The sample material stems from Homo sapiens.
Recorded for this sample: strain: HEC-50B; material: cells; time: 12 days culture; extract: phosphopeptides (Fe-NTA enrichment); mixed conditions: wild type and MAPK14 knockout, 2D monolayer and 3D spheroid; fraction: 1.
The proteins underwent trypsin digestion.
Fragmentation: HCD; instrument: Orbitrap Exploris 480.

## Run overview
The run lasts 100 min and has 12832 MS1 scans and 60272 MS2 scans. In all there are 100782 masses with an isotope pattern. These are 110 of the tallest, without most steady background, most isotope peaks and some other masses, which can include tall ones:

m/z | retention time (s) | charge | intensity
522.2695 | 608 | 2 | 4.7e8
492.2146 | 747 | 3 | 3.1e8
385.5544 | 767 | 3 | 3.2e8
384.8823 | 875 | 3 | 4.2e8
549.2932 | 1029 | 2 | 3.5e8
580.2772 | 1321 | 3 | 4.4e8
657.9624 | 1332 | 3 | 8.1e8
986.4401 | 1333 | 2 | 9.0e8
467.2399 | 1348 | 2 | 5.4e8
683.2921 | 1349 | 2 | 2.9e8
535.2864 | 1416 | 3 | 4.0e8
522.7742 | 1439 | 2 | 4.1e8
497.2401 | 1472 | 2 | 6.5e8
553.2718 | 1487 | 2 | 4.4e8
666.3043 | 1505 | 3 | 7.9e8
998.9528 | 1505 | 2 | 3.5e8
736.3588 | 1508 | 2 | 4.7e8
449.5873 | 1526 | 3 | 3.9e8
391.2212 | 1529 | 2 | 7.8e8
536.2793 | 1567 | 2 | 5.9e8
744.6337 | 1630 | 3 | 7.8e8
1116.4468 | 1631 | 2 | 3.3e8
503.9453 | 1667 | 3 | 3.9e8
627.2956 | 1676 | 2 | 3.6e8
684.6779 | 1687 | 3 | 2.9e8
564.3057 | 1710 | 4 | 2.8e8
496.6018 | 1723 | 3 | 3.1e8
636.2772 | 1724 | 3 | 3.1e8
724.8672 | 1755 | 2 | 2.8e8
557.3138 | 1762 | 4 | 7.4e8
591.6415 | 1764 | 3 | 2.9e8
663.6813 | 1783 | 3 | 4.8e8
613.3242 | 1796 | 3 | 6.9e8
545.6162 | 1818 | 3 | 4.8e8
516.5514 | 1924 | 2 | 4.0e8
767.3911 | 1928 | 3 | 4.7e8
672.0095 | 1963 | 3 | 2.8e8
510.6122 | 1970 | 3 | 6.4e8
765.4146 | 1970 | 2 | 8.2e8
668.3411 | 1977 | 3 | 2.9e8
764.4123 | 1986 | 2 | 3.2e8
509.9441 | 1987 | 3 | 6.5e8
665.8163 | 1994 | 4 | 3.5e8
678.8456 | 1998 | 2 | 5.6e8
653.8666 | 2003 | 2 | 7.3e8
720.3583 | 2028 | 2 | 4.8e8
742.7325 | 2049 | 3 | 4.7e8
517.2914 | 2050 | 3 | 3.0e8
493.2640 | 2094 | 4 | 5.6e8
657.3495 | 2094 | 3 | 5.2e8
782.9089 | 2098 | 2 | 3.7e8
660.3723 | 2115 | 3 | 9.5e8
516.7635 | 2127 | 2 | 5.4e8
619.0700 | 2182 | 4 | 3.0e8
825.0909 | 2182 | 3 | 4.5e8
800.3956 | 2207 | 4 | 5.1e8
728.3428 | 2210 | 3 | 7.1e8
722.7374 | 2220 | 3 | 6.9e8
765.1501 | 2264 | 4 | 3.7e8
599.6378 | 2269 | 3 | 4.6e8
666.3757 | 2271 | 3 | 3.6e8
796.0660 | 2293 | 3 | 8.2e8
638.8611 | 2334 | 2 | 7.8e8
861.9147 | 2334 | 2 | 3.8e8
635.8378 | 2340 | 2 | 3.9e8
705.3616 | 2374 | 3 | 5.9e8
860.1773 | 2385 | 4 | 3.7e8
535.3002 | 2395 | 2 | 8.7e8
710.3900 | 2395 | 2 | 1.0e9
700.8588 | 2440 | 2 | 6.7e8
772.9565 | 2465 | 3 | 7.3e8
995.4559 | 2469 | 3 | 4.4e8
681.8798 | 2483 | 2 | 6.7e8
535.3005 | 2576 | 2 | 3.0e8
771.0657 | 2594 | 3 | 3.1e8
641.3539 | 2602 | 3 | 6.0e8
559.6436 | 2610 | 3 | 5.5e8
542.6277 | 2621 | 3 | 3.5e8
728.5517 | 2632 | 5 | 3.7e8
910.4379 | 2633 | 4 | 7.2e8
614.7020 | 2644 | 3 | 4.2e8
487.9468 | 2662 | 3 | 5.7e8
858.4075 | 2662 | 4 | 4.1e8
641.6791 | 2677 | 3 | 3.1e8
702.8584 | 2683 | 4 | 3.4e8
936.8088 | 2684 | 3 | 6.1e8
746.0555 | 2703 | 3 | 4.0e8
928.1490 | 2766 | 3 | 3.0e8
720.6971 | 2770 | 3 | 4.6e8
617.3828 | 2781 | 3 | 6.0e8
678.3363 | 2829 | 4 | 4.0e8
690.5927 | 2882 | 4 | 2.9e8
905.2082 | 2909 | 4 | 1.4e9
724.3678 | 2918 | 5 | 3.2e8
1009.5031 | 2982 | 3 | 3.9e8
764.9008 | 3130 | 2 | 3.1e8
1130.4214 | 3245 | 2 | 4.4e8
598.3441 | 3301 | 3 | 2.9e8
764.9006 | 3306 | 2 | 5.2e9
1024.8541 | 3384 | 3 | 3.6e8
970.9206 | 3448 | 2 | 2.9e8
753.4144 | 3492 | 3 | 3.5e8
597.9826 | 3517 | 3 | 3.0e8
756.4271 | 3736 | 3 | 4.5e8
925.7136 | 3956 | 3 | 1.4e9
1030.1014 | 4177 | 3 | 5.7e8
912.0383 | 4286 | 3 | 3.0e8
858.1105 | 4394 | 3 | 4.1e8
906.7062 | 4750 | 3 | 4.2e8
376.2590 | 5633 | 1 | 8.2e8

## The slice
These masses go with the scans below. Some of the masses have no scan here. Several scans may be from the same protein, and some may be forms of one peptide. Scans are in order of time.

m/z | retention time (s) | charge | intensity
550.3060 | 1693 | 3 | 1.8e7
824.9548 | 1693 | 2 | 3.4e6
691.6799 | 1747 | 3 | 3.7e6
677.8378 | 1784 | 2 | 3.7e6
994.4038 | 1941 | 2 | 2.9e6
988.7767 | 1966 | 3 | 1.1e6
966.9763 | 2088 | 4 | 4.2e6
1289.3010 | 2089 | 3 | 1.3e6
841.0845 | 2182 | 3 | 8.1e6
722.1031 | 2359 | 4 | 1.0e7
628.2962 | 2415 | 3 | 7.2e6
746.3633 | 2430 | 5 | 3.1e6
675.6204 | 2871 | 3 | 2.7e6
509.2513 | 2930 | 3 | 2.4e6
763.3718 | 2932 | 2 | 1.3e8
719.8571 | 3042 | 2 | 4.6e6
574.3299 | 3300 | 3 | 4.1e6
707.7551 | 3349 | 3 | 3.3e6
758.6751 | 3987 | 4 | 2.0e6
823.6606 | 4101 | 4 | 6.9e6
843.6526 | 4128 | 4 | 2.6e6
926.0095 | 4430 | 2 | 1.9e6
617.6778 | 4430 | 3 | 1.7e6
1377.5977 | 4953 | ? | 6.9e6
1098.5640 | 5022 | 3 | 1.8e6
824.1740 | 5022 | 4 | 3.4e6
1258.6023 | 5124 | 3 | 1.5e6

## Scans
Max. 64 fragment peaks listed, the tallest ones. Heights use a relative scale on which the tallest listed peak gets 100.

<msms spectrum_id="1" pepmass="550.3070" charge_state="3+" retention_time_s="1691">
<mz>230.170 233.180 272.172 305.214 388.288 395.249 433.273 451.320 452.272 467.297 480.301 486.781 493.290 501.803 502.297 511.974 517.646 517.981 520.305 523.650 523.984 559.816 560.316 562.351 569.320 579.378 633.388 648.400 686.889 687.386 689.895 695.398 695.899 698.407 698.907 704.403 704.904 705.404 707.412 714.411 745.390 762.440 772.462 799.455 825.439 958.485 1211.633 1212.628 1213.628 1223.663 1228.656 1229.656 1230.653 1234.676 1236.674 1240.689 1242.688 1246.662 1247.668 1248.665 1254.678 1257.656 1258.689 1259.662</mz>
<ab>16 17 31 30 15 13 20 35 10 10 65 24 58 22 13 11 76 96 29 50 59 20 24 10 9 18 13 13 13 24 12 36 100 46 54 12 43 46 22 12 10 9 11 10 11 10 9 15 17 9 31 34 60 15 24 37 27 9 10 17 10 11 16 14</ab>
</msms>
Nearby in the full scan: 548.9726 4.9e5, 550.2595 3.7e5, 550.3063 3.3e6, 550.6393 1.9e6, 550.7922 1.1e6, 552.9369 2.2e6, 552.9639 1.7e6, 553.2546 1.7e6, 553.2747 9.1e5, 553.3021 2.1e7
Peak identities: intact tag at 305.21, b4++ at 395.25, b1+ at 433.27, y1+ at 451.32, b5++ at 452.27, b6-H3PO4++ at 486.78, b2-H2O+ at 502.30, precursor-H3PO4+++ at 517.65, precursor-H3PO4+++ isotope at 517.98, b2+ at 520.31, y2-NH3+ at 562.35, y2+ at 579.38, b3+ at 633.39, y3-H3PO4+ at 648.40, y4-H3PO4+ at 762.44, b4-NH3+ at 772.46
Match: (+304.21)-QSIRNS(+79.97)QK(+304.21)
Confidence: near certain
From: Epidermal growth factor receptor kinase substrate 8-like protein 2 (EPS8L2, Q9H6S3)

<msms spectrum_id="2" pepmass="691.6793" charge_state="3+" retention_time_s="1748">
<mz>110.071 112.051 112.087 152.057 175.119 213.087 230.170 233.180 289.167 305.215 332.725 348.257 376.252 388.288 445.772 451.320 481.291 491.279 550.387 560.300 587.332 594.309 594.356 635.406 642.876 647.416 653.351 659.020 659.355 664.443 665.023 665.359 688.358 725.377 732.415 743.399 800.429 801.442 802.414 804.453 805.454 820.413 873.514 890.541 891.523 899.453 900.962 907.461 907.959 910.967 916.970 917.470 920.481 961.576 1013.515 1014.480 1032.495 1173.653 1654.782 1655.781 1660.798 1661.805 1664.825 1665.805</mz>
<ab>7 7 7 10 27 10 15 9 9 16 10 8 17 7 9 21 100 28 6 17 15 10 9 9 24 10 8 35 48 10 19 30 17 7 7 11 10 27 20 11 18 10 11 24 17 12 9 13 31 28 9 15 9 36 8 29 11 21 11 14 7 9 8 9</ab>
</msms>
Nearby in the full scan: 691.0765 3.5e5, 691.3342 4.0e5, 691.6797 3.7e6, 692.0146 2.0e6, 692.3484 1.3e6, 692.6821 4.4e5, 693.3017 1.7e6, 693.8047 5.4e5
Peak identities: imm. R-NH3 at 112.09, y1+ at 175.12, PD internal at 213.09, intact tag at 305.22, y3++ at 332.73, a1+ at 348.26, b1+ at 376.25, y5++ at 445.77, y6++ at 481.29, b2+ at 491.28, b3-H3PO4+ at 560.30, y8++ at 587.33, y3-NH3+ at 647.42, precursor-H3PO4+++ at 659.02, precursor-H3PO4+++ isotope at 659.36, y3+ at 664.44, b4-H3PO4+ at 688.36, y5-NH3+ at 873.51, y5+ at 890.54, b6-H3PO4+ at 899.45, y6+ at 961.58, b7-H3PO4+ at 1014.48, y8+ at 1173.65
Match: (+304.21)-ADS(+79.97)QNPDAPEGK(+304.21)R
Confidence: near certain
From: Coatomer subunit alpha (COPA, P53621)

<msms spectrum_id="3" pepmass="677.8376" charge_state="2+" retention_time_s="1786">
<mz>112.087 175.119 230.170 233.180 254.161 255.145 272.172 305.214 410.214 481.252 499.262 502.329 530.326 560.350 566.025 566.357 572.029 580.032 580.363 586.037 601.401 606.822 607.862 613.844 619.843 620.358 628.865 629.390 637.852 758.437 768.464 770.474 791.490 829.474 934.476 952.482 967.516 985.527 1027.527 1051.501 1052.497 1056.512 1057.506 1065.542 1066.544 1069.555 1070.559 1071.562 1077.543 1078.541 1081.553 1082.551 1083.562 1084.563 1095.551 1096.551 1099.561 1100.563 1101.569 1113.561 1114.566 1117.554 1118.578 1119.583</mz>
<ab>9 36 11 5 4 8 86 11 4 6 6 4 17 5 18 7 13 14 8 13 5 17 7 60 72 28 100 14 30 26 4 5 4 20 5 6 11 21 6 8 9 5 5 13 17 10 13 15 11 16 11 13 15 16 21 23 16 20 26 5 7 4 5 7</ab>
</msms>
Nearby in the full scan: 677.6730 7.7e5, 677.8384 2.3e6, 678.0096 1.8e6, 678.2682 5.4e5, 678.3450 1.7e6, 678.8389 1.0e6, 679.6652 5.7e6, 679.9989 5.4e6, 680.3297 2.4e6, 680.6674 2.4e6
Peak identities: imm. R-NH3 at 112.09, y1+ at 175.12, y2-H2O+ at 254.16, y2-NH3+ at 255.15, y2+ at 272.17, intact tag at 305.21, y5-H3PO4+ at 499.26, a2+ at 502.33, b2+ at 530.33, a3+ at 601.40, b3+ at 629.39, b4+ at 758.44, b5+ at 829.47, b7-H3PO4+ at 985.53
Match: (+304.21)-PQVEASS(+79.97)PR
Confidence: very likely
From: Serine/threonine-protein kinase Nek9 (NEK9, Q8TD19)

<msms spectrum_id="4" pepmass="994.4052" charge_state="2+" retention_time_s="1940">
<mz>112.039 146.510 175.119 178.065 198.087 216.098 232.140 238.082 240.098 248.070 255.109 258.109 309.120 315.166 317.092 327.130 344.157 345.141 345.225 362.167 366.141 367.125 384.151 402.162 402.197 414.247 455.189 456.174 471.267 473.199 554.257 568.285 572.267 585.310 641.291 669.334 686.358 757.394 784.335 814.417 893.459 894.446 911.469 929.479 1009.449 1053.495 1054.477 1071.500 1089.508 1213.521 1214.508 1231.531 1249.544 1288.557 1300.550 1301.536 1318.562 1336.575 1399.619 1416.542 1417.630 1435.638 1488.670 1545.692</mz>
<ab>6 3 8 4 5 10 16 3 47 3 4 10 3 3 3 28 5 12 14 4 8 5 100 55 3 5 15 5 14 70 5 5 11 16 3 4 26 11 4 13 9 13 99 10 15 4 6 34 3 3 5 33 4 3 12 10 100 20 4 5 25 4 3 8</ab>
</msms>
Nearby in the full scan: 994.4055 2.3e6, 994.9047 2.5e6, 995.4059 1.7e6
Peak identities: y1+ at 175.12, QS-H2O internal at 198.09, QS internal at 216.10, y2+ at 232.14, b2-H2O+ at 240.10, SC(+57.02) internal at 248.07, b2+ at 258.11, SGAV internal at 315.17, b3-H2O+ at 327.13, QSGA internal at 344.16, b3+ at 345.14, y3+ at 345.23, b4-H2O+ at 384.15, b4+ at 402.16, y4-H3PO4+ at 414.25, b5-H2O+ at 455.19, b5-NH3+ at 456.17, y5-H3PO4+ at 471.27, b5+ at 473.20, b6-H2O+ at 554.26, b6+ at 572.27, y6-H3PO4+ at 585.31, b7-H2O+ at 641.29, y7-H3PO4+ at 686.36, y8-H3PO4+ at 757.39, y7+ at 784.34, y9-H3PO4+ at 814.42, y10-H3PO4+ at 911.47, y10+ at 1009.45, y11-H3PO4+ at 1071.50, y12-H3PO4+ at 1231.53, y13-H3PO4+ at 1318.56, y13+ at 1416.54, y14-H3PO4+ at 1417.63, y15-H3PO4+ at 1488.67, y16-H3PO4+ at 1545.69
Match: (+42.01)-SQSGAVSC(+57.02)C(+57.02)PGATNGS(+79.97)LGR
Confidence: near certain
From: Epidermal growth factor receptor kinase substrate 8-like protein 2 (EPS8L2, Q9H6S3)

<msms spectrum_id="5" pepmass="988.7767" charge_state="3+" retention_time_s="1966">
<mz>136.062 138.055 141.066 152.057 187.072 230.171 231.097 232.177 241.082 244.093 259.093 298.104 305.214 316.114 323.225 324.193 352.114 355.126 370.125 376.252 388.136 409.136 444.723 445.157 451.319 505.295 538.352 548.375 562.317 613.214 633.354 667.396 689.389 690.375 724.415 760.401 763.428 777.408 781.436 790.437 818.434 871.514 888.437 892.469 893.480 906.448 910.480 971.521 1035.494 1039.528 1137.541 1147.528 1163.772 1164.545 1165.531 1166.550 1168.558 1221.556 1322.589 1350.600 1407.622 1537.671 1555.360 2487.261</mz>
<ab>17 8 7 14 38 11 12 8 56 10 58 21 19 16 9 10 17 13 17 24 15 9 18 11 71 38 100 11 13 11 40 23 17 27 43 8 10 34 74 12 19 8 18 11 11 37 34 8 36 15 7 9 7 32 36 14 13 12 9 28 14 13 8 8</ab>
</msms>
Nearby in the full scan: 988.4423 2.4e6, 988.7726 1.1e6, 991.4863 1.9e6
Peak identities: EG internal at 187.07, EE-CO internal at 231.10, EE-H2O internal at 241.08, GEG internal at 244.09, EE internal at 259.09, EEG-H2O internal at 298.10, intact tag at 305.21, EEG internal at 316.11, EEE-H2O internal at 370.13, b1+ at 376.25, EEE internal at 388.14, EEEG internal at 445.16, y1+ at 451.32, b2+ at 505.30, y2+ at 538.35, b3+ at 633.35, y3+ at 667.40, b4+ at 690.38, y4+ at 724.42, y5-H2O+ at 763.43, b5+ at 777.41, y5+ at 781.44, b6-H2O+ at 888.44, y6-H2O+ at 892.47, y6-H2O+ isotope at 893.48, b6+ at 906.45, y6+ at 910.48, b7+ at 1035.49, y7+ at 1039.53, b8+ at 1164.55, y8+ at 1168.56, b9+ at 1221.56, b10+ at 1350.60, b11+ at 1407.62, y11-H2O+ at 1537.67
Match: (+304.21)-AEQGSEEEGEGEEEEEEGGESK(+304.21) isolated at M+2
Confidence: near certain
From: ATP-binding cassette sub-family F member 1 (ABCF1, Q8NE71)

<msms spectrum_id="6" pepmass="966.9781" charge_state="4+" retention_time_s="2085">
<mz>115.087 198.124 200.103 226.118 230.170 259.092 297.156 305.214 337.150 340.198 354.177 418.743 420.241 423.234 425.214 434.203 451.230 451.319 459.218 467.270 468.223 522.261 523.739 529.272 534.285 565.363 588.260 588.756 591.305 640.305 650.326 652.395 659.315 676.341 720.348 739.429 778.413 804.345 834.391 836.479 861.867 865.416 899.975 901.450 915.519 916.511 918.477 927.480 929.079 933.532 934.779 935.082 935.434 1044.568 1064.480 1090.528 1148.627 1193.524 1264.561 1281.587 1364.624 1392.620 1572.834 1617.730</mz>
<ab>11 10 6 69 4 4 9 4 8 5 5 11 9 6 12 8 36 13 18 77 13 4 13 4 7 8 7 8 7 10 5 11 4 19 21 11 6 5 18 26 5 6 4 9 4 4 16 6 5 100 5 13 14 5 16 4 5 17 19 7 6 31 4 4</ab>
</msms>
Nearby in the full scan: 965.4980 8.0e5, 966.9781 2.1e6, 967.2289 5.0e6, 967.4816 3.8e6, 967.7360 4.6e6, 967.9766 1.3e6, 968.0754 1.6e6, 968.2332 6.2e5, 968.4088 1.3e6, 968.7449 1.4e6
Peak identities: QP-CO internal at 198.12, AQ internal at 200.10, QP internal at 226.12, EE internal at 259.09, AQP internal at 297.16, intact tag at 305.21, QPQ internal at 354.18, y5++ at 418.74, b1+ at 420.24, AQPQ internal at 425.21, QPQP internal at 451.23, y1+ at 451.32, y6++ at 467.27, b3+ at 534.29, y2+ at 565.36, b4+ at 591.31, PQAQSQ internal at 640.31, PQPQAQ internal at 650.33, y3+ at 652.40, PQPQPQ internal at 676.34, b5+ at 720.35, y4+ at 739.43, y12-NH3++ at 778.41, b6+ at 834.39, y5+ at 836.48, y6-H2O+ at 915.52, y6-NH3+ at 916.51, y6+ at 933.53, b7+ at 935.43, y7-NH3+ at 1044.57, b8+ at 1064.48, y8+ at 1148.63, b9+ at 1193.52, b10+ at 1264.56, a11+ at 1364.62, b11+ at 1392.62, y12+ at 1572.83, b13+ at 1617.73
Match: (+304.21)-DGGGENTEEAQPQPQPQPQPQAQSQPPSSNK(+304.21)
Confidence: near certain
From: Serine/threonine-protein phosphatase 2A 56 kDa regulatory subunit delta isoform (PPP2R5D, Q14738)

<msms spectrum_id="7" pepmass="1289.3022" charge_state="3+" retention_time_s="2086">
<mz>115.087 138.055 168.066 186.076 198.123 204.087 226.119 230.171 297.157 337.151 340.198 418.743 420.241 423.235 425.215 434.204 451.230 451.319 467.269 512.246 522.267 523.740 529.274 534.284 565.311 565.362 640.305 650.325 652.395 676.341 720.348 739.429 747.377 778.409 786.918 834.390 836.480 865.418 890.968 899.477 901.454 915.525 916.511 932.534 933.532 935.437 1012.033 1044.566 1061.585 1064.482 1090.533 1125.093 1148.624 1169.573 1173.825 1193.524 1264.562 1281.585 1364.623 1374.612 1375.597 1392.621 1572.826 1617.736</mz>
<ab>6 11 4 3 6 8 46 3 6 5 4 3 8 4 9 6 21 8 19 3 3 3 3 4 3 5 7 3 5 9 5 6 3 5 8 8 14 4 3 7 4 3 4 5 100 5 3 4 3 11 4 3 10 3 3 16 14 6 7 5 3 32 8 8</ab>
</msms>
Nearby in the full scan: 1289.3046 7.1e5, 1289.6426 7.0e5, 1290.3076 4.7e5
Peak identities: QP-CO internal at 198.12, QP internal at 226.12, AQP internal at 297.16, y5++ at 418.74, b1+ at 420.24, AQPQ internal at 425.22, QPQP internal at 451.23, y1+ at 451.32, y6++ at 467.27, PQAQS internal at 512.25, PQPQA internal at 522.27, b3+ at 534.28, y2+ at 565.36, PQAQSQ internal at 640.31, PQPQAQ internal at 650.33, y3+ at 652.40, PQPQPQ internal at 676.34, b5+ at 720.35, y4+ at 739.43, y12-NH3++ at 778.41, y12++ at 786.92, b6+ at 834.39, y5+ at 836.48, y14-NH3++ at 890.97, y14++ at 899.48, y6-H2O+ at 915.53, y6-NH3+ at 916.51, y6+ at 933.53, b7+ at 935.44, y16++ at 1012.03, y7-NH3+ at 1044.57, y7+ at 1061.59, b8+ at 1064.48, y8+ at 1148.62, b9+ at 1193.52, b10+ at 1264.56, a11+ at 1364.62, b11-H2O+ at 1374.61, b11-NH3+ at 1375.60, b11+ at 1392.62, y12+ at 1572.83, b13+ at 1617.74
Match: (+304.21)-DGGGENTEEAQPQPQPQPQPQAQSQPPSSNK(+304.21) isolated at M+1
Confidence: very likely
From: Serine/threonine-protein phosphatase 2A 56 kDa regulatory subunit delta isoform (PPP2R5D, Q14738)

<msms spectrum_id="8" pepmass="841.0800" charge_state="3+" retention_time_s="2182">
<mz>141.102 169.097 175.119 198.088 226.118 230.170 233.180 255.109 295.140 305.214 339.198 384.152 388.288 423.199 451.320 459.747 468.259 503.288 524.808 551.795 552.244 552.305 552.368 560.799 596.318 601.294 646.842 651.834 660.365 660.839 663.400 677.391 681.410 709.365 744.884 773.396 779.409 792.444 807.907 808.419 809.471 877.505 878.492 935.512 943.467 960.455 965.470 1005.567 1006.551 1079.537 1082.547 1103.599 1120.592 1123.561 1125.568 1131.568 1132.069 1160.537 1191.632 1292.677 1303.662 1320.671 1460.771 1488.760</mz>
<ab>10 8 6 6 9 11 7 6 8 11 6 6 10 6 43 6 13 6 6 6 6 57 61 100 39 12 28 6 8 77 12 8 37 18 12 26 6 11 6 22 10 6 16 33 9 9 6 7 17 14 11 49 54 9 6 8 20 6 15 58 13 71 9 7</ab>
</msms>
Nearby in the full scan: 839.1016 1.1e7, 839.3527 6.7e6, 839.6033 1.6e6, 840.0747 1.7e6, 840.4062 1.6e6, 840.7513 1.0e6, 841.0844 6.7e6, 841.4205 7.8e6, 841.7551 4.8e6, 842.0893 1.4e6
Peak identities: PA-CO internal at 141.10, PA internal at 169.10, PAG internal at 226.12, intact tag at 305.21, b3++ at 339.20, y1+ at 451.32, y6-H3PO4++ at 468.26, b6++ at 503.29, b7-H2O++ at 551.80, y8-H3PO4++ at 552.31, y2+ at 552.37, b7++ at 560.80, b8++ at 596.32, y8++ at 601.29, b9-H2O++ at 651.83, b3-NH3+ at 660.37, b9++ at 660.84, y3-H2O+ at 663.40, b3+ at 677.39, y3+ at 681.41, b10++ at 709.37, b11++ at 744.88, b12++ at 773.40, y4-NH3+ at 792.44, b13-H3PO4++ at 807.91, precursor-H3PO4+++ at 808.42, y4+ at 809.47, b5+ at 877.51, y5-H3PO4+ at 878.49, y6-H3PO4+ at 935.51, b6+ at 1005.57, y7-H3PO4+ at 1006.55, y8-H3PO4+ at 1103.60, b7+ at 1120.59, b8+ at 1191.63, a9+ at 1292.68, b9+ at 1320.67, a11+ at 1460.77, b11+ at 1488.76
Match: (+304.21)-RSELSQDAEPAGS(+79.97)QETK(+304.21)
Confidence: very likely
From: U3 small nucleolar RNA-associated protein 14 homolog A (UTP14A, Q9BVJ6)

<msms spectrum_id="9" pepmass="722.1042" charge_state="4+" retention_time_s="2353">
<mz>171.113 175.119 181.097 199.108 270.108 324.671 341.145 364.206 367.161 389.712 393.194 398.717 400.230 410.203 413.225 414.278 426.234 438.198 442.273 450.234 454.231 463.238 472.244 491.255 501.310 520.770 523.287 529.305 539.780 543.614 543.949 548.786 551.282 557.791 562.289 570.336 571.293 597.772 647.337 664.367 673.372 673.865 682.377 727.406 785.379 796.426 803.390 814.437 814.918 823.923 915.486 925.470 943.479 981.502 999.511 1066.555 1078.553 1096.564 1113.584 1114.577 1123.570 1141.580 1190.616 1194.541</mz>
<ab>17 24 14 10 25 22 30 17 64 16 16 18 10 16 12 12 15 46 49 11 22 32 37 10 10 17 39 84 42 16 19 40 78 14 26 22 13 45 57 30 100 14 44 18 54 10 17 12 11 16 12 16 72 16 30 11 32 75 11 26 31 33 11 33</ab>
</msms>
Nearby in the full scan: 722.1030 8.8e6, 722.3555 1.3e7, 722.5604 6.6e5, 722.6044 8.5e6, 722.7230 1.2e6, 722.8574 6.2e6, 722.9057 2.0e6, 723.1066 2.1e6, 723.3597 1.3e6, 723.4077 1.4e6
Peak identities: PT-CO internal at 171.11, y1+ at 175.12, PT-H2O internal at 181.10, PT internal at 199.11, PGD internal at 270.11, PGDA internal at 341.15, b4++ at 364.21, PPGD internal at 367.16, b5-H2O++ at 398.72, y3+ at 413.23, a1+ at 414.28, PPGDA internal at 438.20, b1+ at 442.27, PTPPG internal at 450.23, PGDAL internal at 454.23, b6-H2O++ at 463.24, b6++ at 472.24, a2+ at 501.31, b7++ at 520.77, b2+ at 529.31, y10-H3PO4++ at 548.79, PPGDAL internal at 551.28, b8-H2O++ at 562.29, b8++ at 571.29, y10++ at 597.77, y5+ at 647.34, b4+ at 727.41, b5-H2O+ at 796.43, y7-H3PO4+ at 803.39, b5+ at 814.44, y16-H3PO4++ at 823.92, a6+ at 915.49, b6-H2O+ at 925.47, b6+ at 943.48, y9-H3PO4+ at 999.51, y10-H3PO4+ at 1096.56, a8+ at 1113.58, b8-H2O+ at 1123.57, b8+ at 1141.58, y10+ at 1194.54
Match: (+304.21)-HSPTSEPTPPGDALPPVSS(+79.97)PHTHR
Confidence: likely
Not ruled out: (+304.21)-HSPTSEPTPPGDALPPVS(+79.97)SPHTHR [long shot]
The fragments leave the site open.
From: Epidermal growth factor receptor kinase substrate 8-like protein 2 (EPS8L2, Q9H6S3)

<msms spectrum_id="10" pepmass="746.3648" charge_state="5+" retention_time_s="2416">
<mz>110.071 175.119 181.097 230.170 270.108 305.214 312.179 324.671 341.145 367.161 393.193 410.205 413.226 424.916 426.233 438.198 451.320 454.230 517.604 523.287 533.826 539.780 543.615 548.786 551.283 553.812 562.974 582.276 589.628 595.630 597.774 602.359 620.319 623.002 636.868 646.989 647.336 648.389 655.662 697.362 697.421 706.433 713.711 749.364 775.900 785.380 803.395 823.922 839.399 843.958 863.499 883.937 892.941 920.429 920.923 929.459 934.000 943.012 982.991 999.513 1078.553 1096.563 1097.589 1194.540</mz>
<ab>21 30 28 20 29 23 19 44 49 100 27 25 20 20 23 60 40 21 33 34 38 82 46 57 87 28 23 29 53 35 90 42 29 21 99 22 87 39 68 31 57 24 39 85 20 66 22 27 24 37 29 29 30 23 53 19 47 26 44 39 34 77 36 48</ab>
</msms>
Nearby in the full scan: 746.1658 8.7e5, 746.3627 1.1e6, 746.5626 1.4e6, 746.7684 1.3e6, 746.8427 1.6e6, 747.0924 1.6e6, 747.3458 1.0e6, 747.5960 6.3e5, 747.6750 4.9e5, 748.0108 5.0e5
Peak identities: imm. H at 110.07, y1+ at 175.12, PGD internal at 270.11, intact tag at 305.21, y2+ at 312.18, PGDA internal at 341.15, PPGD internal at 367.16, y3+ at 413.23, PPGDA internal at 438.20, PGDAL internal at 454.23, b4++ at 533.83, y10-H3PO4++ at 548.79, PPGDAL internal at 551.28, y16+++ at 582.28, b10+++ at 595.63, y10++ at 597.77, b5++ at 602.36, b6-H3PO4++ at 636.87, y5+ at 647.34, b8-H2O++ at 775.90, y7-H3PO4+ at 803.40, y16-H3PO4++ at 823.92, b10-H3PO4++ at 843.96, b10-H2O++ at 883.94, b10++ at 892.94, b12-H3PO4++ at 943.01, b12-H2O++ at 982.99, y9-H3PO4+ at 999.51, y10-H3PO4+ at 1096.56, y10+ at 1194.54
Match: (+304.21)-NSQK(+304.21)HS(+79.97)PTSEPTPPGDALPPVSS(+79.97)PHTHR isolated at M+1
Confidence: likely
Not ruled out: (+304.21)-NSQK(+304.21)HS(+79.97)PTSEPTPPGDALPPVS(+79.97)SPHTHR isolated at M+1 [long shot]
The fragments leave the site open.
From: Epidermal growth factor receptor kinase substrate 8-like protein 2 (EPS8L2, Q9H6S3)

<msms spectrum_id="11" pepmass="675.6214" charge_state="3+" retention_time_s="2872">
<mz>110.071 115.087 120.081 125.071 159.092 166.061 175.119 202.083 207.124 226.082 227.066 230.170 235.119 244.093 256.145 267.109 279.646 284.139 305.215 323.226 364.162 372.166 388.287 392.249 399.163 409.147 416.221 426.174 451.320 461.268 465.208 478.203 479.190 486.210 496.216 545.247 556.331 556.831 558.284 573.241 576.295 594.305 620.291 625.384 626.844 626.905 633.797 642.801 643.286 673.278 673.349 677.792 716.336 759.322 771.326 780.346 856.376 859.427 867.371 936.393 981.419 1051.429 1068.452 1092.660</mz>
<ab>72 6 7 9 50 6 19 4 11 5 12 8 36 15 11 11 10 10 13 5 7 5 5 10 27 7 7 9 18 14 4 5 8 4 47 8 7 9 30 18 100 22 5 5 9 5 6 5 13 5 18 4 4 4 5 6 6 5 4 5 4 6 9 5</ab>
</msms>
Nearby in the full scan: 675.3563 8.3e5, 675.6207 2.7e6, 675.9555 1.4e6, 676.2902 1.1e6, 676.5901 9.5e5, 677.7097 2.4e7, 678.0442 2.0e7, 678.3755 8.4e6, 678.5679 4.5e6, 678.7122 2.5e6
Peak identities: imm. H at 110.07, imm. F at 120.08, imm. W at 159.09, SN internal at 202.08, PH-CO internal at 207.12, PH internal at 235.12, y2-H2O+ at 244.09, PW-CO internal at 256.15, HE internal at 267.11, PW internal at 284.14, intact tag at 305.22, PHE internal at 364.16, SHF internal at 372.17, b1+ at 392.25, y3+ at 399.16, SNSH internal at 426.17, b2-H3PO4+ at 461.27, y4-H2O+ at 478.20, y4-NH3+ at 479.19, NSHF internal at 486.21, y4+ at 496.22, b3-H3PO4+ at 576.30, b9-H3PO4++ at 642.80, y5+ at 643.29, b4-H3PO4+ at 673.35, b10-H3PO4++ at 716.34, b4+ at 771.33, y6+ at 780.35, b5-H3PO4+ at 859.43, y7+ at 867.37, y8+ at 981.42, y9-NH3+ at 1051.43, y9+ at 1068.45
Match: (+304.21)-SS(+79.97)DPWSNSHFPHEN
Confidence: near certain
From: Transmembrane protein 131 (TMEM131, Q92545)

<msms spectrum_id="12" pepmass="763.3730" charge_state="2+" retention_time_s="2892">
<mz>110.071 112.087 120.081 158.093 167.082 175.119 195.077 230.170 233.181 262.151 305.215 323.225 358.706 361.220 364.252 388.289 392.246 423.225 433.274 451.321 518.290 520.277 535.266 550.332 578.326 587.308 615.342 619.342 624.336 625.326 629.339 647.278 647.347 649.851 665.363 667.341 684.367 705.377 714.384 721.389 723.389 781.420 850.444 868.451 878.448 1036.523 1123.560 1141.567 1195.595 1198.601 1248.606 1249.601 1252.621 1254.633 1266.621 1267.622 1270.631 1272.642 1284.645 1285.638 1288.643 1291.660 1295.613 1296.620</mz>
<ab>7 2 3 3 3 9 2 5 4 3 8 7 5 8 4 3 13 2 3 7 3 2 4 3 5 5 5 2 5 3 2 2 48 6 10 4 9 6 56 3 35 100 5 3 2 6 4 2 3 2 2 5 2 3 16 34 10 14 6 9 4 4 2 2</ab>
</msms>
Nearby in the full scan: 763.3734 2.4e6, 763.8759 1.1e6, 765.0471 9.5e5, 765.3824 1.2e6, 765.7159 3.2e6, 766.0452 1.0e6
Peak identities: imm. R-NH3 at 112.09, y1-NH3+ at 158.09, y1+ at 175.12, y2+ at 262.15, intact tag at 305.22, y3+ at 361.22, a1+ at 364.25, b1+ at 392.25, PPEV internal at 423.23, PPPEV internal at 520.28, a2+ at 550.33, b2+ at 578.33, b3-H3PO4+ at 647.35, y6-NH3+ at 667.34, y6+ at 684.37, precursor-H3PO4++ at 714.38, y7+ at 781.42, y8-H3PO4+ at 850.44, y9-H3PO4+ at 1036.52
Match: (+304.21)-SWS(+79.97)PPPEVSR
Confidence: near certain
From: Acetyl-coenzyme A synthetase, cytoplasmic (ACSS2, Q9NR19)

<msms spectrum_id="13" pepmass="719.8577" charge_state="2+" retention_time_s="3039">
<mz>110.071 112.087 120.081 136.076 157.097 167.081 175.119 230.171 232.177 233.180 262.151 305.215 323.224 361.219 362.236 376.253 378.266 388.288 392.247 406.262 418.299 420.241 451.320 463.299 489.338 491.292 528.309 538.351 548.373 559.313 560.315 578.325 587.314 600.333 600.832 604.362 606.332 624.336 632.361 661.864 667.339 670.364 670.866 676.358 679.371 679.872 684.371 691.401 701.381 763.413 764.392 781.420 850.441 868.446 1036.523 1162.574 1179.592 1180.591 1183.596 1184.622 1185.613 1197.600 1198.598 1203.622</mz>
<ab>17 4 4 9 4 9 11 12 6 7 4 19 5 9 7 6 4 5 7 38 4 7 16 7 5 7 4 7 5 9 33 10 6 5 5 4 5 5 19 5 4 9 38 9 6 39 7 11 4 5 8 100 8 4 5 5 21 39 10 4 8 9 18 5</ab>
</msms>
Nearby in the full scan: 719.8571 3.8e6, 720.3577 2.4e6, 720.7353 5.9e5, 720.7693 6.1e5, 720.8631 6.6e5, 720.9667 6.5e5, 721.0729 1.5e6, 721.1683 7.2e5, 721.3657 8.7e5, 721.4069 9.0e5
Relative to scan 12, the neutral mass is about 87.03 Da lighter. The peaks in common include that scan's y1+, y2+, y3+, y6+ and y7+. Shifted by that mass: that scan's b2+ to 491.29 (b1+ here).
Peak identities: imm. R-NH3 at 112.09, y1+ at 175.12, y2+ at 262.15, intact tag at 305.22, y3+ at 361.22, a1+ at 463.30, b1+ at 491.29, b2-H3PO4+ at 560.32, y5+ at 587.31, y6-NH3+ at 667.34, precursor-H3PO4++ at 670.87, y6+ at 684.37, y7-H2O+ at 763.41, y7-NH3+ at 764.39, y7+ at 781.42, y8-H3PO4+ at 850.44
Match: (+304.21)-WS(+79.97)PPPEVSR
Confidence: near certain
From: Acetyl-coenzyme A synthetase, cytoplasmic (ACSS2, Q9NR19)

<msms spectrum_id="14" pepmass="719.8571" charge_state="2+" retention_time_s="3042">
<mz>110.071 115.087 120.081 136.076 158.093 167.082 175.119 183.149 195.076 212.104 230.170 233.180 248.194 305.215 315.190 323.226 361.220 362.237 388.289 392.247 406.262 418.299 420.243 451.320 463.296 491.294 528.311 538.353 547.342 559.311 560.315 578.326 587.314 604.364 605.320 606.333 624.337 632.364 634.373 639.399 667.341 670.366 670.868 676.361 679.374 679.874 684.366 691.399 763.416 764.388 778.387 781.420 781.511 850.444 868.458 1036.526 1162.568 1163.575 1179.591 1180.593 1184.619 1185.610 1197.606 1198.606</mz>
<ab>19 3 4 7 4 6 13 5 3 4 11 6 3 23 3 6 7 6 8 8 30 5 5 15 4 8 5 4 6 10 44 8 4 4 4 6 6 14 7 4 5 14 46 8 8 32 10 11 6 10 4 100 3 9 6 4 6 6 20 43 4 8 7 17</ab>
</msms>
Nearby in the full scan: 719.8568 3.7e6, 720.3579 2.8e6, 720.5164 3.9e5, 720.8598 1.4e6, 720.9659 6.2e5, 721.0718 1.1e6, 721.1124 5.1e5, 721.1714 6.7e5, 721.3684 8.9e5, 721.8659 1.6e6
Same precursor as scan 13 and at about the same time. Recurring here: that scan's b1+, y1+, y3+, y5+, y6+ and y7+.
Peak identities: y1-NH3+ at 158.09, y1+ at 175.12, intact tag at 305.22, y3+ at 361.22, a1+ at 463.30, b1+ at 491.29, b2-H3PO4+ at 560.32, y5+ at 587.31, y6-NH3+ at 667.34, precursor-H3PO4++ at 670.87, y6+ at 684.37, y7-H2O+ at 763.42, y7-NH3+ at 764.39, y7+ at 781.42, y8-H3PO4+ at 850.44
Match: (+304.21)-WS(+79.97)PPPEVSR
Confidence: near certain
From: Acetyl-coenzyme A synthetase, cytoplasmic (ACSS2, Q9NR19)

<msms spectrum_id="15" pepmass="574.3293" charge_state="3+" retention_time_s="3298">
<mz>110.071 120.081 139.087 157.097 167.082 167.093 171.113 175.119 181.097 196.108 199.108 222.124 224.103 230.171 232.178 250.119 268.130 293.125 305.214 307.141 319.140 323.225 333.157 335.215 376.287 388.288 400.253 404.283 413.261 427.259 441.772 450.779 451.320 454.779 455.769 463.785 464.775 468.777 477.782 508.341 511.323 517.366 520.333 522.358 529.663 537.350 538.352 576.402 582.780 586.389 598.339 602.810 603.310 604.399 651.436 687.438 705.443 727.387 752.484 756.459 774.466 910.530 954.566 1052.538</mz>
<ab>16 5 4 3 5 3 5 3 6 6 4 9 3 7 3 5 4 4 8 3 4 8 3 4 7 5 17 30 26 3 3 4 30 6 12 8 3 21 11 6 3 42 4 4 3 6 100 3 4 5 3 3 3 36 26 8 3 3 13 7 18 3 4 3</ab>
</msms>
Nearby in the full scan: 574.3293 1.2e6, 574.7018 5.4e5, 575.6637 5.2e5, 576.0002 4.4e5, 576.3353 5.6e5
Peak identities: PT-CO internal at 171.11, PT-H2O internal at 181.10, PT internal at 199.11, intact tag at 305.21, a1+ at 376.29, b1+ at 404.28, y1+ at 451.32, b2+ at 517.37, y2+ at 538.35, a3+ at 576.40, b3-H2O+ at 586.39, y8++ at 602.81, y8++ isotope at 603.31, b3+ at 604.40, y3+ at 651.44, b4-H2O+ at 687.44, b4+ at 705.44, y4+ at 752.48, b5-H3PO4+ at 774.47, b7-H2O+ at 1052.54
Match: (+304.21)-VLSTS(+79.97)PTISK(+304.21)
Confidence: near certain
From: IQ domain-containing protein E (IQCE, Q6IPM2)

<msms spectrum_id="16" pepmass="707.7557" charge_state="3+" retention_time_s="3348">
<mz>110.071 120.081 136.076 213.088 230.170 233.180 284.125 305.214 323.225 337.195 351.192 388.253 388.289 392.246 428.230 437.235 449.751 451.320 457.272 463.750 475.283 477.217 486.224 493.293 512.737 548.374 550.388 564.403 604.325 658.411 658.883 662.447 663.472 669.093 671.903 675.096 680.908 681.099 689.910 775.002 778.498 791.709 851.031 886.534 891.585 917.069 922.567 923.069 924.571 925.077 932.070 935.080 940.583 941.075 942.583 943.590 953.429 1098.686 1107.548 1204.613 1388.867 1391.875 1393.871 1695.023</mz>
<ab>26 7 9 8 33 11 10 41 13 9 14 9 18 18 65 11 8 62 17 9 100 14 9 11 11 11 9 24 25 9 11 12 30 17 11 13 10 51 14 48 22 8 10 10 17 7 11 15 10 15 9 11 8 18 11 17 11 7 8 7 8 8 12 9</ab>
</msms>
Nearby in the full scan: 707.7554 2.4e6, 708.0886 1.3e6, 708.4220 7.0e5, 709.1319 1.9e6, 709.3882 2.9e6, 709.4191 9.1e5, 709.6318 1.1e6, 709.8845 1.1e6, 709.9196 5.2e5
Peak identities: intact tag at 305.21, b1+ at 392.25, y1+ at 451.32, b2-H3PO4+ at 475.28, y2+ at 564.40, y6++ at 662.45, y3+ at 663.47, precursor-H3PO4+++ at 675.10, b7-H3PO4++ at 680.91, y8++ at 775.00, y4+ at 778.50, PQK(+304.21)LD internal at 886.53, y5+ at 891.59
Match: (+304.21)-ST(+79.97)PQK(+304.21)LDVIK(+304.21)
Confidence: near certain
From: Serine/threonine-protein kinase Nek9 (NEK9, Q8TD19)

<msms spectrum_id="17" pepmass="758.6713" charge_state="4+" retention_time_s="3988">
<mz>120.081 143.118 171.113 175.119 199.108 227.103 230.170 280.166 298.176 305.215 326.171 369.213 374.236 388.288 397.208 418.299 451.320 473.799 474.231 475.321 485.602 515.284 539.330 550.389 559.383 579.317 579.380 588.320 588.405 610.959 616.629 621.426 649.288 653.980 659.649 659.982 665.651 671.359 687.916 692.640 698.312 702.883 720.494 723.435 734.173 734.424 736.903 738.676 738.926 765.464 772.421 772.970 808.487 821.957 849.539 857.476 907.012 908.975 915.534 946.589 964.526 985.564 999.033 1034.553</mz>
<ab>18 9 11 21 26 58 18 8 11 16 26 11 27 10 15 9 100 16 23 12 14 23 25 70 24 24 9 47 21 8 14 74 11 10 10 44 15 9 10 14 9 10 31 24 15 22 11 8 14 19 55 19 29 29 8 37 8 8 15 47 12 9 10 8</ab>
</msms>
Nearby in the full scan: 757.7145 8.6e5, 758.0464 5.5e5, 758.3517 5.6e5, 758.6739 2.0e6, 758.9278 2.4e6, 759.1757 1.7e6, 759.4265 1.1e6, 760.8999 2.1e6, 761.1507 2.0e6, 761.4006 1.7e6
Peak identities: AV-CO internal at 143.12, AV internal at 171.11, PE-CO internal at 199.11, PE internal at 227.10, PSL-H2O internal at 280.17, PSL internal at 298.18, intact tag at 305.22, PEV internal at 326.17, PSLA internal at 369.21, APEV internal at 397.21, y1+ at 451.32, y6++ at 473.80, b5-H3PO4++ at 539.33, y2+ at 550.39, b5-H2O++ at 579.32, b5++ at 588.32, y3+ at 621.43, b7-H2O++ at 671.36, b8-H3PO4++ at 687.92, y4+ at 720.49, b9-H3PO4++ at 723.44, b8++ at 736.90, b9++ at 772.42, b10-H3PO4++ at 772.97, b11-H3PO4++ at 808.49, b10++ at 821.96, y5+ at 849.54, b11++ at 857.48, b12++ at 907.01, b13-H3PO4++ at 915.53, y6+ at 946.59, b13++ at 964.53, b14-H2O++ at 999.03, b15-H2O++ at 1034.55
Match: (+304.21)-S(+79.97)PSSK(+304.21)PSLAVAVDSAPEVAVK(+304.21)
Confidence: very likely
From: Pre-mRNA-processing factor 17 (CDC40, O60508)

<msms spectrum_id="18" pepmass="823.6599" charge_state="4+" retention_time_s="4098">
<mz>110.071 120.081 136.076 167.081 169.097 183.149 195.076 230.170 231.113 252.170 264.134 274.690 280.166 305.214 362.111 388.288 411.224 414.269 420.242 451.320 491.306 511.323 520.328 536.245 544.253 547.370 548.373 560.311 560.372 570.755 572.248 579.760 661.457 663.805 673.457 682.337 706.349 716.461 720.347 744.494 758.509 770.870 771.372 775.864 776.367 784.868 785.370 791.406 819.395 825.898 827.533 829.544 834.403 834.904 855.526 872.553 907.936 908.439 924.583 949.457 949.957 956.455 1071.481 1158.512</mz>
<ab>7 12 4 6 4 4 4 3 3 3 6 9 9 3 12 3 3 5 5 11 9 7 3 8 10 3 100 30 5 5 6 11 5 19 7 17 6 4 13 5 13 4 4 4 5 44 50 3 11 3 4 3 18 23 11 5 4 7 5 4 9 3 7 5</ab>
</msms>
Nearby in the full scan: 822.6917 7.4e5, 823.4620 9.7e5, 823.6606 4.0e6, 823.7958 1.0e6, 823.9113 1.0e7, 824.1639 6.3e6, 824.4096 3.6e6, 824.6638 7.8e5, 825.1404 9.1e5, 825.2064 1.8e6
Peak identities: imm. H at 110.07, imm. F at 120.08, PA internal at 169.10, y2++ at 274.69, intact tag at 305.21, PPS(+79.97) internal at 362.11, PALE internal at 411.22, y5-H3PO4++ at 414.27, b1+ at 420.24, y1+ at 451.32, y7-H3PO4++ at 511.32, b6++ at 536.25, y2+ at 548.37, y7++ at 560.31, b7-H2O++ at 570.76, PPS(+79.97)PL internal at 572.25, b7++ at 579.76, y3+ at 661.46, b9++ at 663.81, b3+ at 682.34, b10++ at 720.35, y4+ at 758.51, b11-H2O++ at 775.86, b11-H2O++ isotope at 776.37, b11++ at 784.87, b11++ isotope at 785.37, b4+ at 819.40, y5-H3PO4+ at 827.53, b12++ at 834.40, b12++ isotope at 834.90, b13++ at 907.94, b13++ isotope at 908.44, y6-H3PO4+ at 924.58, b14-H2O++ at 949.46, b14-H2O++ isotope at 949.96, b5+ at 956.46, b6+ at 1071.48, b7+ at 1158.51
Match: (+304.21)-DFDHHDSPALEVFTEQPPS(+79.97)PLPK(+304.21)
Confidence: near certain
From: Transmembrane protein 131 (TMEM131, Q92545)

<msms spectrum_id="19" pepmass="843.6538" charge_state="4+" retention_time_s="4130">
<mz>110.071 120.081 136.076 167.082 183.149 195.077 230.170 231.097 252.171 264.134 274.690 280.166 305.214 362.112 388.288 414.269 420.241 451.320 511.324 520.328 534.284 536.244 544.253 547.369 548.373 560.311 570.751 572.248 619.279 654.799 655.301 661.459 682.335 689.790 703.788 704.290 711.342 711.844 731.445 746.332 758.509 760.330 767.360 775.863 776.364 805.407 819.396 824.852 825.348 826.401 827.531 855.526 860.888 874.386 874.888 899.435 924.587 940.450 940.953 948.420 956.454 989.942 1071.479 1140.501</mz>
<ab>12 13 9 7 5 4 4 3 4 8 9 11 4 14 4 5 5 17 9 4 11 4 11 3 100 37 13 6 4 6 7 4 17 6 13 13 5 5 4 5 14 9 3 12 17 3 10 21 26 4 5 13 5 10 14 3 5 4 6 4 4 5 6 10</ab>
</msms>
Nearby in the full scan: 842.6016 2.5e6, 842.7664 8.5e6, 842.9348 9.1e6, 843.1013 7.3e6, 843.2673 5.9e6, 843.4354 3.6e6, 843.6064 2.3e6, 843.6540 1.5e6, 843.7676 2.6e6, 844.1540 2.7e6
Against scan 18, this peptide measures about 79.98 Da heavier. The peaks in common include that scan's b6+, b6++, y1+, y2+, y2++, y3+, y4+ and y7++. Moved by the same mass, divided by the ion's charge: that scan's b9++ to 703.79, b10++ to 760.33, b11++ to 824.85, b12++ to 874.39.
Peak identities: imm. H at 110.07, imm. F at 120.08, TE internal at 231.10, y2++ at 274.69, intact tag at 305.21, PPS(+79.97) internal at 362.11, y5-H3PO4++ at 414.27, b1+ at 420.24, y1+ at 451.32, y7-H3PO4++ at 511.32, b6++ at 536.24, y2+ at 548.37, y7++ at 560.31, b7-H3PO4++ at 570.75, PPS(+79.97)PL internal at 572.25, b8-H3PO4++ at 619.28, b9-H3PO4++ at 654.80, b9-H3PO4++ isotope at 655.30, y3+ at 661.46, b3+ at 682.34, b9++ at 703.79, b9++ isotope at 704.29, b10-H3PO4++ at 711.34, b10-H3PO4++ isotope at 711.84, y4+ at 758.51, b10++ at 760.33, b11-H3PO4++ at 775.86, b11-H3PO4++ isotope at 776.36, b4+ at 819.40, b11++ at 824.85, b11++ isotope at 825.35, y5-H3PO4+ at 827.53, b12++ at 874.39, b12++ isotope at 874.89, y6-H3PO4+ at 924.59, b5+ at 956.45, b6+ at 1071.48, b7-H3PO4+ at 1140.50
Match: (+304.21)-DFDHHDS(+79.97)PALEVFTEQPPS(+79.97)PLPK(+304.21)
Confidence: near certain
From: Transmembrane protein 131 (TMEM131, Q92545)

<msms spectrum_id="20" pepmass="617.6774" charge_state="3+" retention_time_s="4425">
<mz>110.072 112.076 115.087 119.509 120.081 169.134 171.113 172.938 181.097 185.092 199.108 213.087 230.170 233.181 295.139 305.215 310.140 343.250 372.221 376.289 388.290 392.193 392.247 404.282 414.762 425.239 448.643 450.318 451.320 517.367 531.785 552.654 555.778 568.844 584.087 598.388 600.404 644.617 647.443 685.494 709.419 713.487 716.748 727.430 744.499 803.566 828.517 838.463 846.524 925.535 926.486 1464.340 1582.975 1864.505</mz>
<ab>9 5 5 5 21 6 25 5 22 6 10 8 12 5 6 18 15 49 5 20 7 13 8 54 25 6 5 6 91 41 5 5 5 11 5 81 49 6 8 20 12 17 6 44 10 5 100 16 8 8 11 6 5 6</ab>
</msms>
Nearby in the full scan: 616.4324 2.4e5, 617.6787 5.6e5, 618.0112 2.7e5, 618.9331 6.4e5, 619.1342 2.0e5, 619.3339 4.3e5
Peak identities: imm. F at 120.08, PT-CO internal at 171.11, PT-H2O internal at 181.10, DP-CO internal at 185.09, PT internal at 199.11, DP internal at 213.09, intact tag at 305.22, a1+ at 376.29, b1+ at 404.28, y1+ at 451.32, b2+ at 517.37, y2+ at 598.39, b3-H3PO4+ at 600.40, y3-H2O+ at 709.42, b4-H3PO4+ at 713.49, y3+ at 727.43, b5-H3PO4+ at 828.52, y5+ at 925.54, b5+ at 926.49
Match: (+304.21)-VLT(+79.97)IDPTEFK(+304.21)
Confidence: near certain
From: Coatomer subunit alpha (COPA, P53621)

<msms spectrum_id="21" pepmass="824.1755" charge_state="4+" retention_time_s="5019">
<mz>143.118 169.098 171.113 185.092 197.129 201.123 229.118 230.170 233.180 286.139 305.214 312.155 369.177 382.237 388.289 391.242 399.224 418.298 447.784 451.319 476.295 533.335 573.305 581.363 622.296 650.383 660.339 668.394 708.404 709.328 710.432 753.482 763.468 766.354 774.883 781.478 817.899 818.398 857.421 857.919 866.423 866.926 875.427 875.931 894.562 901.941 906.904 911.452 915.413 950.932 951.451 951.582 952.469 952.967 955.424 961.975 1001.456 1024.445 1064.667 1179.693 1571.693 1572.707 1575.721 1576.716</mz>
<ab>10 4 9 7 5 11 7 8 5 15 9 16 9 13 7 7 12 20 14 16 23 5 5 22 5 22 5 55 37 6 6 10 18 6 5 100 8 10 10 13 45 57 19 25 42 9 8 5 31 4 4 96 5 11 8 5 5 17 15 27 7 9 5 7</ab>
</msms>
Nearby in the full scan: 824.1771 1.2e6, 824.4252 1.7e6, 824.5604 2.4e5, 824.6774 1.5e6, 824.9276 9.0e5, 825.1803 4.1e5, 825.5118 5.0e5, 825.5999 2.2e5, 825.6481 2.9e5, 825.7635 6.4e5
Peak identities: LG-CO internal at 143.12, AP internal at 169.10, LG internal at 171.11, PS internal at 185.09, SL internal at 201.12, ID internal at 229.12, GID internal at 286.14, intact tag at 305.21, LGID internal at 399.22, b1+ at 418.30, y1+ at 451.32, y7-H3PO4++ at 573.31, b2+ at 581.36, y7++ at 622.30, b3-H2O+ at 650.38, y9-H3PO4++ at 660.34, b3+ at 668.39, y3+ at 708.40, y9++ at 709.33, a4+ at 753.48, b4-H2O+ at 763.47, y10++ at 766.35, b4+ at 781.48, y12-H3PO4++ at 817.90, y12-H3PO4++ isotope at 818.40, y13-H3PO4++ at 866.42, y13-H3PO4++ isotope at 866.93, b5+ at 894.56, y14-H3PO4++ at 901.94, y13-NH3++ at 906.90, y13++ at 915.41, y14++ at 950.93, b6+ at 951.58, y15-H3PO4++ at 952.47, y15++ at 1001.46, b7+ at 1064.67, b8+ at 1179.69
Match: (+304.21)-LYSLLGIDLTAPSNNSSPRDS(+79.97)PC(+57.02)K(+304.21)
Confidence: very likely
From: Protein strawberry notch homolog 1 (SBNO1, A3KN83)

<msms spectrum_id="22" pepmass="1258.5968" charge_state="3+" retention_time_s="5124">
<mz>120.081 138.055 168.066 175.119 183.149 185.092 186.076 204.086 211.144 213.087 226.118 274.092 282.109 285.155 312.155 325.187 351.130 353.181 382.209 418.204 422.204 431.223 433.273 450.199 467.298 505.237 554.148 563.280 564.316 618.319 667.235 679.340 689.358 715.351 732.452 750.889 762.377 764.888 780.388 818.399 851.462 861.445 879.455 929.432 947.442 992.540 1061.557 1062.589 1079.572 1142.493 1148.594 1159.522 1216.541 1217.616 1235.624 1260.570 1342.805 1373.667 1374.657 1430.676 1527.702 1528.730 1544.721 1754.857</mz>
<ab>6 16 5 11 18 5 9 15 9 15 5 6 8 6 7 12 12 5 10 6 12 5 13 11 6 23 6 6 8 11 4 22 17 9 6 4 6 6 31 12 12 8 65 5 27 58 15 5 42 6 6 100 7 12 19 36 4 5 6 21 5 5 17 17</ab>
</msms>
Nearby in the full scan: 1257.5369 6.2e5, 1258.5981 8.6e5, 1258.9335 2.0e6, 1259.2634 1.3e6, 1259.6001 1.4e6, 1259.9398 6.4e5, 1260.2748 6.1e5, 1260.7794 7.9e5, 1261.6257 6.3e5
Peak identities: imm. F at 120.08, y1+ at 175.12, PI-CO internal at 183.15, PD-CO internal at 185.09, PI internal at 211.14, PD internal at 213.09, ING internal at 285.16, PDV internal at 312.16, PIN internal at 325.19, PING internal at 382.21, y3+ at 418.20, b1+ at 433.27, y4+ at 505.24, b2+ at 564.32, y5+ at 618.32, b3+ at 679.34, y6+ at 689.36, b4-H2O+ at 762.38, b4+ at 780.39, y7+ at 818.40, a5+ at 851.46, b5-H2O+ at 861.45, b5+ at 879.46, y8-H2O+ at 929.43, y8+ at 947.44, b6+ at 992.54, b7-H2O+ at 1061.56, b7+ at 1079.57, y10-NH3+ at 1142.49, b8-H2O+ at 1148.59, y10+ at 1159.52, b9-H3PO4+ at 1235.62, y11+ at 1260.57, y12+ at 1373.67, y14+ at 1544.72, y16+ at 1754.86
Match: (+304.21)-QMDTVLSSS(+79.97)PDVLFDPINGLTPDEEALSNER
Confidence: likely
Not ruled out: (+304.21)-QMDTVLSS(+79.97)SPDVLFDPINGLTPDEEALSNER [long shot]
The fragments leave the site open.
From: NEDD4-binding protein 1 (N4BP1, O75113)

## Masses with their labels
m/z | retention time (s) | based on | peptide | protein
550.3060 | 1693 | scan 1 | (+304.21)-QSIRNS(+79.97)QK(+304.21) | EPS8L2
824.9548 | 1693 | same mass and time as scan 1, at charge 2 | (+304.21)-QSIRNS(+79.97)QK(+304.21) | EPS8L2
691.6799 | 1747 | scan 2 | (+304.21)-ADS(+79.97)QNPDAPEGK(+304.21)R | COPA
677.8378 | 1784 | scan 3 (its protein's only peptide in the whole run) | (+304.21)-PQVEASS(+79.97)PR | NEK9 (rests on one peptide)
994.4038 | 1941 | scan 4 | (+42.01)-SQSGAVSC(+57.02)C(+57.02)PGATNGS(+79.97)LGR | EPS8L2
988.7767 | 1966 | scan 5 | (+304.21)-AEQGSEEEGEGEEEEEEGGESK(+304.21) isolated at M+2 | ABCF1
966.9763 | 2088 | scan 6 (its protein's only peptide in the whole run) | (+304.21)-DGGGENTEEAQPQPQPQPQPQAQSQPPSSNK(+304.21) | PPP2R5D (rests on one peptide)
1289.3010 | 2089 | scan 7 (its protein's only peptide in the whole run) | (+304.21)-DGGGENTEEAQPQPQPQPQPQAQSQPPSSNK(+304.21) isolated at M+1 | PPP2R5D (rests on one peptide)
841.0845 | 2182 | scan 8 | (+304.21)-RSELSQDAEPAGS(+79.97)QETK(+304.21) | UTP14A
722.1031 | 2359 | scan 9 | (+304.21)-HSPTSEPTPPGDALPPVSS(+79.97)PHTHR (site uncertain) | EPS8L2
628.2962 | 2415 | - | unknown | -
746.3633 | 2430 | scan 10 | (+304.21)-NSQK(+304.21)HS(+79.97)PTSEPTPPGDALPPVSS(+79.97)PHTHR isolated at M+1 (site uncertain) | EPS8L2
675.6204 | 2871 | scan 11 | (+304.21)-SS(+79.97)DPWSNSHFPHEN | TMEM131
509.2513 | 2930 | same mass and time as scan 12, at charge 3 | (+304.21)-SWS(+79.97)PPPEVSR | ACSS2
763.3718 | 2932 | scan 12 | (+304.21)-SWS(+79.97)PPPEVSR | ACSS2
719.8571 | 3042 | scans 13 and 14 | (+304.21)-WS(+79.97)PPPEVSR | ACSS2
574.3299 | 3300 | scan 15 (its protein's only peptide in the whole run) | (+304.21)-VLSTS(+79.97)PTISK(+304.21) | IQCE (rests on one peptide)
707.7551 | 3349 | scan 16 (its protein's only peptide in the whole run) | (+304.21)-ST(+79.97)PQK(+304.21)LDVIK(+304.21) | NEK9 (rests on one peptide)
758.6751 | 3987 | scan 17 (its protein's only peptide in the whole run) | (+304.21)-S(+79.97)PSSK(+304.21)PSLAVAVDSAPEVAVK(+304.21) | CDC40 (rests on one peptide)
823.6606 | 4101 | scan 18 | (+304.21)-DFDHHDSPALEVFTEQPPS(+79.97)PLPK(+304.21) | TMEM131
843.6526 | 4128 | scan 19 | (+304.21)-DFDHHDS(+79.97)PALEVFTEQPPS(+79.97)PLPK(+304.21) | TMEM131
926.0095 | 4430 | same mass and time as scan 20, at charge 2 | (+304.21)-VLT(+79.97)IDPTEFK(+304.21) | COPA
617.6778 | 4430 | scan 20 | (+304.21)-VLT(+79.97)IDPTEFK(+304.21) | COPA
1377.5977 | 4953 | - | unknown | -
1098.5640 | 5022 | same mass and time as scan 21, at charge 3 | (+304.21)-LYSLLGIDLTAPSNNSSPRDS(+79.97)PC(+57.02)K(+304.21) | SBNO1
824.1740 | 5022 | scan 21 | (+304.21)-LYSLLGIDLTAPSNNSSPRDS(+79.97)PC(+57.02)K(+304.21) | SBNO1
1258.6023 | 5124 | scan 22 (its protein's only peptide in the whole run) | (+304.21)-QMDTVLSSS(+79.97)PDVLFDPINGLTPDEEALSNER (site uncertain) | N4BP1 (rests on one peptide)

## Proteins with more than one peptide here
- Scans 1, 4, 9 and 10: 4 peptides of Epidermal growth factor receptor kinase substrate 8-like protein 2 (EPS8L2, Q9H6S3). These scans cover residues 2-20 and 454-485 of its 715 residues.
- Scans 2 and 20: 2 peptides of Coatomer subunit alpha (COPA, P53621). These scans cover residues 400-412 and 589-598 of its 1224 residues.
- Scans 3 and 16: 2 peptides of Serine/threonine-protein kinase Nek9 (NEK9, Q8TD19). These scans cover residues 357-366 and 863-871 of its 979 residues.
- Scans 11, 18 and 19: 2 peptides of Transmembrane protein 131 (TMEM131, Q92545). These scans cover residues 1357-1379 and 1870-1883 of its 1883 residues.
- Scans 12, 13 and 14: 2 peptides of Acetyl-coenzyme A synthetase, cytoplasmic (ACSS2, Q9NR19). These scans cover residues 28-37 of its 701 residues.